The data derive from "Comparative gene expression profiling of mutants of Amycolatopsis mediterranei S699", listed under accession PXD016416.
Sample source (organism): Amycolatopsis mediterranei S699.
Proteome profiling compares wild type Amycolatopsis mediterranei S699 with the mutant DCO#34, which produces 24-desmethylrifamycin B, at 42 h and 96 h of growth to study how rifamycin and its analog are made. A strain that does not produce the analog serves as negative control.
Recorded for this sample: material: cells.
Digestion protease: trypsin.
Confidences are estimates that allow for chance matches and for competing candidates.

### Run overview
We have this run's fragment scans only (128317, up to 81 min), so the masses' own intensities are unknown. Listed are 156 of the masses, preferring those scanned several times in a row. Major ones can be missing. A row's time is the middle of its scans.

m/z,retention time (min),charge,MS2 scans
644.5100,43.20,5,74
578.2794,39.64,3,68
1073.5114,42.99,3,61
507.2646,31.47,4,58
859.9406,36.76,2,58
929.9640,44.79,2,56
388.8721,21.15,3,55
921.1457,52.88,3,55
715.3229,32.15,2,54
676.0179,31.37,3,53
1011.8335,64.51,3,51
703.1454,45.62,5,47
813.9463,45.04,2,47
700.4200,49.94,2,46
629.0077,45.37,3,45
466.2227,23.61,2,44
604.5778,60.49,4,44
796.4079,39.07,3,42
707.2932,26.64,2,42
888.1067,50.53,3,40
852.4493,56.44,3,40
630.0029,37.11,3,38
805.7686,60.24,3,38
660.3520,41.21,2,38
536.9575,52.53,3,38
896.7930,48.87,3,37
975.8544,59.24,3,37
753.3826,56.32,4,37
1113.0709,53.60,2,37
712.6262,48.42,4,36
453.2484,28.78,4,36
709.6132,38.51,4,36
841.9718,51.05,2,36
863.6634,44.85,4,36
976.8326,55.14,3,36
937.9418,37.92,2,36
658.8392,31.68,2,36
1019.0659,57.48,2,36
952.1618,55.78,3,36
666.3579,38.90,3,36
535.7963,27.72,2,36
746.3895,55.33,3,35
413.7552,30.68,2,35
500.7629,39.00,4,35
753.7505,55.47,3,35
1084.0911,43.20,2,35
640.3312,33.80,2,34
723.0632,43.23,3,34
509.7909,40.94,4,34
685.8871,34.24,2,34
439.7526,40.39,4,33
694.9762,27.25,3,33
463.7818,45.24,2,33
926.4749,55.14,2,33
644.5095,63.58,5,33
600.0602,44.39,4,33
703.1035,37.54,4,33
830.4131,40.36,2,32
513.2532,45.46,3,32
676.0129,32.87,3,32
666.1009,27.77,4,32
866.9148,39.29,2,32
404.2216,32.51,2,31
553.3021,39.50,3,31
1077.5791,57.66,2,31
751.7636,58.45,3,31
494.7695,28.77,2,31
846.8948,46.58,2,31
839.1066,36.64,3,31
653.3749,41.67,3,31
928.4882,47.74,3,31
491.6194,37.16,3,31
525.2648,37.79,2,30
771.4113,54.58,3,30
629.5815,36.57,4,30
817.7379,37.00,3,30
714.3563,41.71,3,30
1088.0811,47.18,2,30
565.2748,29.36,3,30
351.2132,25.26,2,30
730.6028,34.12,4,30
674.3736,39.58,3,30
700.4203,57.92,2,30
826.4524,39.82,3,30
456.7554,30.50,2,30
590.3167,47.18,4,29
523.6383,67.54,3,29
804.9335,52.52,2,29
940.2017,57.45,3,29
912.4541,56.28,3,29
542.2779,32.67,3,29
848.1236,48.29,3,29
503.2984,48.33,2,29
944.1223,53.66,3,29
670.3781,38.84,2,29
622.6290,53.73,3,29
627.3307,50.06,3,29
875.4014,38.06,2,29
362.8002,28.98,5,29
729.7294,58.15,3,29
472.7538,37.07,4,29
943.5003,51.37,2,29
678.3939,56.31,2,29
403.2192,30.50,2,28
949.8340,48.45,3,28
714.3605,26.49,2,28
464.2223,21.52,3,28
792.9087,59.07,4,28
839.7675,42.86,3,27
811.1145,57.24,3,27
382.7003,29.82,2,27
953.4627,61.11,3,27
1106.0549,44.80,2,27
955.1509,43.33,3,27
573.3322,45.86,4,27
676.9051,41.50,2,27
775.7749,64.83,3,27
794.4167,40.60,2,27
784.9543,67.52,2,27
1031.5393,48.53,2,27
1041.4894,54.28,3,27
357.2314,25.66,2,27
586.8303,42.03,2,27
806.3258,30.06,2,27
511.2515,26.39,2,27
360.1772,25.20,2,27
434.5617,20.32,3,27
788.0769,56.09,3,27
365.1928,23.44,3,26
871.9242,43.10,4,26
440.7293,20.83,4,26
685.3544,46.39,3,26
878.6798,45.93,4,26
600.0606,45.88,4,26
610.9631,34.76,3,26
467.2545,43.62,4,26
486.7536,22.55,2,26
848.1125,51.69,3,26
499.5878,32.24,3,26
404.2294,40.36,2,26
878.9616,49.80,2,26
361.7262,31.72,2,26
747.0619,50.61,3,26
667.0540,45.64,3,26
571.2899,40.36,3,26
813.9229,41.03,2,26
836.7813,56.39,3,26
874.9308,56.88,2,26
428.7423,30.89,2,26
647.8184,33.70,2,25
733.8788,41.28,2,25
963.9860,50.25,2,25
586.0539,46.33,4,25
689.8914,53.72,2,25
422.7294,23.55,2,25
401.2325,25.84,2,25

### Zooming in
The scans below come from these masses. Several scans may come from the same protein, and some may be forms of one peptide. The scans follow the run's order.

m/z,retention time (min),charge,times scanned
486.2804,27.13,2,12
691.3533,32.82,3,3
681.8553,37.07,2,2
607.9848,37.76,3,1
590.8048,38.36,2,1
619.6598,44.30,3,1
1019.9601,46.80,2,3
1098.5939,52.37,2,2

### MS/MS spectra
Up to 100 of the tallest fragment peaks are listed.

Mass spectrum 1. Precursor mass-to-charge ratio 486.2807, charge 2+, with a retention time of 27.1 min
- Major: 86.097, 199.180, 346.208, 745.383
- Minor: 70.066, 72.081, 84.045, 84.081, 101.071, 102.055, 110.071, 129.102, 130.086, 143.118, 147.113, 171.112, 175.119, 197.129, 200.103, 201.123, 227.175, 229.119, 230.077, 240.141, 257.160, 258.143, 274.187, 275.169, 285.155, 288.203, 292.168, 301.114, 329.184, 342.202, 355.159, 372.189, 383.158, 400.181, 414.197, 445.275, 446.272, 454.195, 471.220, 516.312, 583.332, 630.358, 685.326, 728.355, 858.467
Peaks accounted for:
Imm-V	72.081
Imm-Q-NH3	84.045
Imm-K-NH3	84.081
Imm-L/I	86.097
Imm-Q	101.071
y1-H2O	129.102
y1-NH3	130.086
AV-CO internal	143.118
y1	147.113
AV internal	171.112
a2	199.180
AQ internal	200.103
ID-CO internal	201.123
b2	227.175
ID internal	229.119
DN internal	230.077
y2-H2O	257.160
y2-NH3	258.143
y2	275.169
NAV internal	285.155
DNA internal	301.114
y3-NH3	329.184
b3	342.202
y3	346.208
DNAV internal	400.181
IDNA internal	414.197
y4	445.275
y5	516.312
y6	630.358
y7-NH3	728.355
y7	745.383
y8	858.467
Call: LIDNAVAQK, probability 0.99

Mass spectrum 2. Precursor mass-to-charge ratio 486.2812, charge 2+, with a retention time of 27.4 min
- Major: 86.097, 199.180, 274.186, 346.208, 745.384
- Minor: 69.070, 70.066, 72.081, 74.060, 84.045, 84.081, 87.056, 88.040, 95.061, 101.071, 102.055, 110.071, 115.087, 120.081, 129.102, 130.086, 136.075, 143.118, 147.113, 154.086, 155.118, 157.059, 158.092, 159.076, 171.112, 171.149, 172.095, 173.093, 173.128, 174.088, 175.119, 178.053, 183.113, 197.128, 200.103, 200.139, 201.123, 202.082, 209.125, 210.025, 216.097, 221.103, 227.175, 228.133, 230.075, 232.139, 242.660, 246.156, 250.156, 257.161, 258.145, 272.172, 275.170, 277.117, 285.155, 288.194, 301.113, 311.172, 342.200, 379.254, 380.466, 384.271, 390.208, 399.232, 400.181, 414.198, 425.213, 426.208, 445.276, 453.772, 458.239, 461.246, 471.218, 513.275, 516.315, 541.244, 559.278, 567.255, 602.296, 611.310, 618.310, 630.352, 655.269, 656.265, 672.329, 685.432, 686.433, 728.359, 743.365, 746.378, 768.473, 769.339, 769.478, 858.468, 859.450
Same precursor as scan 1 and at about the same time. Recurring here: scan 1's y1, y2, y3, y4, y5, y6, y7 and y8.
Peaks accounted for:
Imm-V	72.081
Imm-Q-NH3	84.045
Imm-K-NH3	84.081
Imm-L/I	86.097
Imm-N	87.056
Imm-D	88.040
Imm-Q	101.071
y1-H2O	129.102
y1-NH3	130.086
AV-CO internal	143.118
y1	147.113
AV internal	171.112
a2	199.180
AQ internal	200.103
DN-CO internal	202.082
b2	227.175
DN internal	230.075
y2-H2O	257.161
y2-NH3	258.145
y2	275.170
NAV internal	285.155
DNA internal	301.113
b3	342.200
y3	346.208
DNAV internal	400.181
IDNA internal	414.198
y4	445.276
y5	516.315
y6	630.352
y7-NH3	728.359
y7	745.384
y8	858.468
Call: LIDNAVAQK, probability 0.99

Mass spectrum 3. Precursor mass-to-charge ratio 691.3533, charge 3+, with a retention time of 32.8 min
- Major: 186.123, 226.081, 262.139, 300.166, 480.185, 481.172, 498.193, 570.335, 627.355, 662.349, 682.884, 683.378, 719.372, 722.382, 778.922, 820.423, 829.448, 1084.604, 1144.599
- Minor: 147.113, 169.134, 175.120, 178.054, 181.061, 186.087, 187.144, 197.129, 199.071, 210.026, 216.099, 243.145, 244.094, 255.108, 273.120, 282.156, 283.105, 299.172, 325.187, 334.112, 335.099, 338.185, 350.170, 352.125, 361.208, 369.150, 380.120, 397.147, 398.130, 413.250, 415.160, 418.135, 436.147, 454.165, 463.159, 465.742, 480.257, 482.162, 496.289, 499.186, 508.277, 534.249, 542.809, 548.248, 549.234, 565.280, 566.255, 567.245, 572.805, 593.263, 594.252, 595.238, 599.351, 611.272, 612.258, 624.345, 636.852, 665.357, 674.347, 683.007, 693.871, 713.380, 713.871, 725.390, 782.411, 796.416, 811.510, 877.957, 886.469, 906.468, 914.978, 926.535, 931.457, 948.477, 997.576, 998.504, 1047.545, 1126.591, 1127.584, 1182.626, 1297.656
Peaks accounted for:
y1	147.113
PV-CO internal	169.134
GK internal	186.123
PV internal	197.129
a2	216.099
b2-H2O	226.081
GGK internal	243.145
b2	244.094
y2	262.139
a3	273.120
b3-H2O	283.105
GGGK internal	300.166
PVQ internal	325.187
y3	361.208
b4-H2O	397.147
b4-NH3	398.130
b4	415.160
y9-H2O++	465.742
b5-H2O	498.193
y4	508.277
y11++	572.805
b6-H2O	611.272
b6-NH3	612.258
y12++	636.852
y6	662.349
y13++	665.357
y14++	693.871
y15-H2O++	713.380
y15-NH3++	713.871
y7	719.372
y15++	722.382
y16++	778.922
y8	820.423
y17++	829.448
y18-NH3++	877.957
y18++	886.469
y19-NH3++	906.468
y19++	914.978
y9-NH3	931.457
y9	948.477
y10	1047.545
y11-H2O	1126.591
y11	1144.599
Call: ENGNTIGGGKPVQTGPGFVDK, probability 0.99
Likely interfering peptide: QGISADKLPQAVR (2+), giving y1 175.120, b2 186.087, b3 299.172, y5 570.335, y7 811.510, y8 926.535, y9 997.576, y10 1084.604

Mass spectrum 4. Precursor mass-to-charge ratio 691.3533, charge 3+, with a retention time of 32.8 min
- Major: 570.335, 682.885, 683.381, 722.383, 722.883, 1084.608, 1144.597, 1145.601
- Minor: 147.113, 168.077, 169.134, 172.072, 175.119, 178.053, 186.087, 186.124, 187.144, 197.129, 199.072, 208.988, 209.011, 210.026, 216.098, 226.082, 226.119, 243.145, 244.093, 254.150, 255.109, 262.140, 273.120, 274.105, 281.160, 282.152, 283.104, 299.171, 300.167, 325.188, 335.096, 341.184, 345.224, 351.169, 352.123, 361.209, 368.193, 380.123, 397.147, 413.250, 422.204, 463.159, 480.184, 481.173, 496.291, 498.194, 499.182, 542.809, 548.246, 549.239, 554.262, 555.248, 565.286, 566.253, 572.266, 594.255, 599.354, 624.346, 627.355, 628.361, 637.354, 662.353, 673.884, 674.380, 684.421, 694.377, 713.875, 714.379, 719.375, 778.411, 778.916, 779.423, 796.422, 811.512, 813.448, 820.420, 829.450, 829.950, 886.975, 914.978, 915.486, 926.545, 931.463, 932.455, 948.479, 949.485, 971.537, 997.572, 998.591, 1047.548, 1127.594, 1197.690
Same precursor as scan 3 and at about the same time. Recurring here: that scan's y7, y8, y9, y10, y11, y15++, y17++ and y19++.
Peaks accounted for:
y1	147.113
GGG internal	172.072
a2	216.098
b2-H2O	226.082
GGK internal	243.145
b2	244.093
y2	262.140
a3	273.120
b3-H2O	283.104
GGGK internal	300.167
PVQ internal	325.188
y3	361.209
b4-H2O	397.147
b5-H2O	498.194
b5-NH3	499.182
y6	662.353
y15-NH3++	713.875
y15-NH3++ iso1	714.379
y7	719.375
y15++	722.383
y15++ iso1	722.883
y8	820.420
y17++	829.450
y17++ iso1	829.950
y19++	914.978
y9	948.479
y9 iso1	949.485
y10	1047.548
y11	1144.597
y11 iso1	1145.601
Call: ENGNTIGGGKPVQTGPGFVDK, probability 0.99
Likely interfering peptide: QGISADKLPQAVR (2+), giving y1 175.119, b2 186.087, b3 299.171, y3 345.224, y5 570.335, b6 572.266, y7 811.512, b8 813.448, y8 926.545, y9 997.572, y10 1084.608, y11 1197.690

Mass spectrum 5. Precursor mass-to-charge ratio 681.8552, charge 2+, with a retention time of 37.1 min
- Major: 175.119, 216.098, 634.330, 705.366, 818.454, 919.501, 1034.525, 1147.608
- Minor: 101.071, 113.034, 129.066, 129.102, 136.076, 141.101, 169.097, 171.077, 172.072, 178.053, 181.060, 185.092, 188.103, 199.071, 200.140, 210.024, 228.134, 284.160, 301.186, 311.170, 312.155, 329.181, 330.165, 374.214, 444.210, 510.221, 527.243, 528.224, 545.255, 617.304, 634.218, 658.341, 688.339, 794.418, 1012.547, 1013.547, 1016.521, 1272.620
Peaks accounted for:
Imm-Q	101.071
Imm-Y	136.076
AP-CO internal	141.101
AP internal	169.097
y1	175.119
a2	188.103
b2-NH3	199.071
NI-CO internal	200.140
b2	216.098
NI internal	228.134
a3	301.186
b3-H2O	311.170
b3-NH3	312.155
b3	329.181
IDT internal	330.165
y3	374.214
b4	444.210
b5-H2O	527.243
b5-NH3	528.224
b5	545.255
y5-NH3	617.304
y5	634.330
b6	658.341
y6-NH3	688.339
y6	705.366
y7	818.454
y8	919.501
y9-H2O	1016.521
y9	1034.525
y10	1147.608
Call: TNIDTIAPYAQR, probability 0.99

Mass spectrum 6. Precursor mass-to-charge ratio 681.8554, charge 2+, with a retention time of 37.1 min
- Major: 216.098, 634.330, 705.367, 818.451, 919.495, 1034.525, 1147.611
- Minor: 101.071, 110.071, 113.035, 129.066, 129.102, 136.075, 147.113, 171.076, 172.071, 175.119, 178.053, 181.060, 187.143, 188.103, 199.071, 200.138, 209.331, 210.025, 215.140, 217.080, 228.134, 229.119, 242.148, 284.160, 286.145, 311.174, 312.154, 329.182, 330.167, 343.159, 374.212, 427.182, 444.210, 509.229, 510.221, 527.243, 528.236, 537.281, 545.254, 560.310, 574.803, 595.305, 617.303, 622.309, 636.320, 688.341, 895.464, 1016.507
The same precursor as scan 5 and at about the same time. Shared peaks include scan 5's y1, y3, y5, y6, y7, y8, y9 and y10.
Peaks accounted for:
Imm-Q	101.071
Imm-Y	136.075
y1	175.119
TI-CO internal	187.143
a2	188.103
b2-NH3	199.071
NI-CO internal	200.138
TI internal	215.140
b2	216.098
DT internal	217.080
NI internal	228.134
ID internal	229.119
b3-H2O	311.174
b3-NH3	312.154
b3	329.182
IDT internal	330.167
NID internal	343.159
y3	374.212
b4-NH3	427.182
b4	444.210
b5-H2O	527.243
b5-NH3	528.236
y4	537.281
b5	545.254
y5-NH3	617.303
y5	634.330
y6-NH3	688.341
y6	705.367
y7	818.451
y8	919.495
y9-H2O	1016.507
y9	1034.525
y10	1147.611
Call: TNIDTIAPYAQR, probability 0.99

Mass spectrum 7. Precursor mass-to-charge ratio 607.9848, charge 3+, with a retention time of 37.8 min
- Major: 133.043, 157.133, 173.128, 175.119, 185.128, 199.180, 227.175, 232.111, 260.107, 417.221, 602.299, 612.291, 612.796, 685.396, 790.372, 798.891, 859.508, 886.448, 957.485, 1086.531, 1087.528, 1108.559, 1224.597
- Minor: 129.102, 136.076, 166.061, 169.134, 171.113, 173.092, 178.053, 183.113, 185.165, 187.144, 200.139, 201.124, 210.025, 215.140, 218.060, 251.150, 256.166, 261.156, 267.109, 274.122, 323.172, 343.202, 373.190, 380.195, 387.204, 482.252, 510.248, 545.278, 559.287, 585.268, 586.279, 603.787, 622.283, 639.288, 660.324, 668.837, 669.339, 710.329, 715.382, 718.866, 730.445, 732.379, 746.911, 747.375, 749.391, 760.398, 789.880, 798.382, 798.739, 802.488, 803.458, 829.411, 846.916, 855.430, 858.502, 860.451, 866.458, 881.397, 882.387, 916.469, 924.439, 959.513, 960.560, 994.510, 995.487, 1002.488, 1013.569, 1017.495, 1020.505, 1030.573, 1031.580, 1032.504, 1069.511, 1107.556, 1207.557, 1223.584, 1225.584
Peaks accounted for:
Imm-C(cam)	133.043
y1	175.119
a2	199.180
b2	227.175
LC[Carbamidomethyl]V internal	373.190
IHE internal	380.195
b3	387.204
y3	417.221
C[Carbamidomethyl]VIH internal	510.248
y4	545.278
y5-NH3	585.268
y5	602.299
y11-NH3++	603.787
y11++	612.291
y11++ iso1	612.796
y12-NH3++	660.324
y12++	668.837
y6	715.382
y14-NH3++	789.880
y14++	798.382
y8	886.448
y9	957.485
y10-NH3	1069.511
y10	1086.531
y10 iso1	1087.528
b10	1107.556
y11	1223.584
y11 iso1	1224.597
Call: LLC[Carbamidomethyl]VIHEAGNIGQNQR, probability 0.99

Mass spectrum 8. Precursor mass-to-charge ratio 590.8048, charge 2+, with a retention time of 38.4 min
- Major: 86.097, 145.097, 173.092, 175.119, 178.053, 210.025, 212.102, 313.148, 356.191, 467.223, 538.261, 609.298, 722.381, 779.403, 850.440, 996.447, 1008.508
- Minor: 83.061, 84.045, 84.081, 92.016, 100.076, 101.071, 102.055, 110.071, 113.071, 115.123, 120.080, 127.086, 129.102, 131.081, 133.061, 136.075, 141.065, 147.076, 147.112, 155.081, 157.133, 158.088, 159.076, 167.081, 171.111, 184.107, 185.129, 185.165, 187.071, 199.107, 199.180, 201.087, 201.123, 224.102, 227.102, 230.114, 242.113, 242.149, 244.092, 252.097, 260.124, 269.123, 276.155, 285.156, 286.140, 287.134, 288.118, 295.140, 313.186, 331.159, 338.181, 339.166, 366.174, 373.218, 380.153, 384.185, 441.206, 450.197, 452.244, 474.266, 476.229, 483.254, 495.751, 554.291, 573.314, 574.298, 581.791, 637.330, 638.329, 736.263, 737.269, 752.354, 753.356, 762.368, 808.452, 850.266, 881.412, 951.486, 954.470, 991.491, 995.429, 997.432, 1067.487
Peaks accounted for:
Imm-E-H2O	84.045
Imm-L/I	86.097
Imm-E	102.055
TG-CO internal	131.081
Imm-Y	136.075
TG-H2O internal	141.065
a2	145.097
b2-H2O	155.081
LA-CO internal	157.133
TG internal	159.076
GL internal	171.111
b2	173.092
y1	175.119
LA internal	185.129
b3-H2O	212.102
b3	230.114
TGT-H2O internal	242.113
AGL internal	242.149
TGT internal	260.124
y2-NH3	287.134
b4-H2O	313.148
AGLA internal	313.186
b4	331.159
b5-H2O	384.185
b6-H2O	441.206
y3-NH3	450.197
y3	467.223
y10-H2O++	495.751
y4	538.261
b7-H2O	554.291
p-H2O++	581.791
y5	609.298
y6	722.381
y7	779.403
y8	850.440
y9	951.486
y10	1008.508
Call: ATGTAGLAAYER, probability 0.99

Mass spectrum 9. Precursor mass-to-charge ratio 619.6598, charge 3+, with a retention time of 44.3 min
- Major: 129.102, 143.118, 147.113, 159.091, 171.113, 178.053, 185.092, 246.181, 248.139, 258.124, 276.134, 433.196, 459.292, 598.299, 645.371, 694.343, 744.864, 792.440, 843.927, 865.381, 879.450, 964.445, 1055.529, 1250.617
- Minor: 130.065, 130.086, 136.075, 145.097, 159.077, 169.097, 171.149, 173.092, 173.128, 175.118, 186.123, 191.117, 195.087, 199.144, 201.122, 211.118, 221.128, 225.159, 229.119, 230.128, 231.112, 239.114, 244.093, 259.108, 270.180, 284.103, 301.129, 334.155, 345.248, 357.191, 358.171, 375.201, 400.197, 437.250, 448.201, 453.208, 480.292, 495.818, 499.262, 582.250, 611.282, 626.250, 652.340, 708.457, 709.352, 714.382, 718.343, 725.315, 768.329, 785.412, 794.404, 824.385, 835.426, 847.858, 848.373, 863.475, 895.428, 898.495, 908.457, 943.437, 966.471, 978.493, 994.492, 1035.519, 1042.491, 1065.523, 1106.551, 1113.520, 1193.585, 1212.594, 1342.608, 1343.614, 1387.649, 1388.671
Peaks accounted for:
y1-H2O	129.102
y1-NH3	130.086
a2	143.118
y1	147.113
SA internal	159.077
Imm-W	159.091
b2	171.113
VV-CO internal	171.149
y3++	173.128
HG internal	195.087
VV internal	199.144
VT internal	201.122
TH-CO internal	211.118
TH internal	239.114
AGD internal	244.093
y2	246.181
b3	270.180
WN internal	301.129
FW internal	334.155
y3	345.248
WNV internal	400.197
VVTH internal	437.250
y4	459.292
WNVV internal	499.262
y5	645.371
y13++	694.343
y14++	744.864
y6	792.440
y15++	794.404
y16-NH3++	835.426
y16++	843.927
y7	863.475
y17++	879.450
y8	978.493
b11	994.492
y9	1035.519
b12	1065.523
y10	1106.551
y11	1193.585
b13	1212.594
y12	1250.617
Call: VAVVTHGSAGDAFWNVVK, probability 0.99
Likely interfering peptide: QFVPWEYDR (2+), giving y1 175.118, b2 276.134, b3 375.201, y3 453.208, y4 582.250, y5 768.329, y6 865.381, y7 964.445

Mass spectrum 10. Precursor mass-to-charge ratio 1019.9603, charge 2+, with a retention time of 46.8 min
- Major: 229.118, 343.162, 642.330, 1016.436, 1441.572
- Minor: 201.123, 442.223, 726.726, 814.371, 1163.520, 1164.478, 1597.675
Peaks accounted for:
a2	201.123
b2	229.118
b3	343.162
b4	442.223
y6	642.330
y8	814.371
y10	1016.436
y11	1163.520
y13	1441.572
y15	1597.675
Call: DLNVGVDYFSDGDPGNQAR, probability 0.90

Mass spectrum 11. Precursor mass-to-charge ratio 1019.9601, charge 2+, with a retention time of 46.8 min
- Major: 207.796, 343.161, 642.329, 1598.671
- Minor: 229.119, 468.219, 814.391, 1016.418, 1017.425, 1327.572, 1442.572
Same precursor as scan 10 and at about the same time. The peaks in common include that scan's b2, b3 and y6.
Peaks accounted for:
b2	229.119
b3	343.161
PGNQA internal	468.219
y6	642.329
y8	814.391
Call: DLNVGVDYFSDGDPGNQAR, probability 0.60

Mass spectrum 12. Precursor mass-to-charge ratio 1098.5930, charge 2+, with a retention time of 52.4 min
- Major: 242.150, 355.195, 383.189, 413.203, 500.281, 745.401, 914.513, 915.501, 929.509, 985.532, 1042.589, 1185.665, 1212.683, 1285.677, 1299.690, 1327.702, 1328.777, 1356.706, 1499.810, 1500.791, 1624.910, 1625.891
Peaks accounted for:
b3	242.150
DPSI internal	413.203
y7	745.401
y9	929.509
y10	1042.589
y12	1212.683
y16	1624.910
Call: GALQSDPSIDAVLALNSQVAAR, probability 0.90
Likely interfering peptide: ELAPDGITVNTVAPGFIPVER (2+), giving y4 500.281, y8 914.513, y11 1185.665, y14 1499.810

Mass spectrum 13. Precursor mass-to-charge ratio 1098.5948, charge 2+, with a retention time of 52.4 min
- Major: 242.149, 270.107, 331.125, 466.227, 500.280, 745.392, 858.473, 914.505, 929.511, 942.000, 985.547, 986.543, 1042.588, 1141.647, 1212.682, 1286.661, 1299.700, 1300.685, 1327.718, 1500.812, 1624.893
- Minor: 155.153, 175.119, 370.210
Same precursor as scan 12 and at about the same time. Recurring here: that scan's b3, y7, y9, y10, y12 and y16.
Peaks accounted for:
y1	175.119
b3	242.149
QSD internal	331.125
b4	370.210
y7	745.392
y8	858.473
y9	929.511
y10	1042.588
y11	1141.647
y12	1212.682
y13	1327.718
y16	1624.893
Call: GALQSDPSIDAVLALNSQVAAR, probability 0.90

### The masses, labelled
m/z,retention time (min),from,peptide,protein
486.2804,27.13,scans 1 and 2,LIDNAVAQK,Sugar ABC transporter periplasmic protein (A0A9R0NTQ2)
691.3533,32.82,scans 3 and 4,ENGNTIGGGKPVQTGPGFVDK,Sugar ABC transporter periplasmic protein (A0A9R0NTQ2)
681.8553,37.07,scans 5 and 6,TNIDTIAPYAQR,Sugar ABC transporter periplasmic protein (A0A9R0NTQ2)
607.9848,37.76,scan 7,LLC[Carbamidomethyl]VIHEAGNIGQNQR,Sugar ABC transporter periplasmic protein (A0A9R0NTQ2)
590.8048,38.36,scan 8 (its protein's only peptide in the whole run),ATGTAGLAAYER,GntR family transcriptional regulator (A0A9R0U5T4) (rests on one peptide)
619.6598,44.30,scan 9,VAVVTHGSAGDAFWNVVK,Sugar ABC transporter periplasmic protein (A0A9R0NTQ2)
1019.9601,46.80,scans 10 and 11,DLNVGVDYFSDGDPGNQAR,Sugar ABC transporter periplasmic protein (A0A9R0NTQ2)
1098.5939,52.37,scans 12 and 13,GALQSDPSIDAVLALNSQVAAR,Sugar ABC transporter periplasmic protein (A0A9R0NTQ2)

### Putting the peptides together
- Scans 1, 2, 3, 4, 5, 6, 7, 9, 10, 12 and 13: 7 peptides of Sugar ABC transporter periplasmic protein (RAM_09575, A0A9R0NTQ2). These scans cover residues 52-69, 78-105, 175-190, 220-241 and 297-329 of its 332 residues. Scan 11 may belong here too.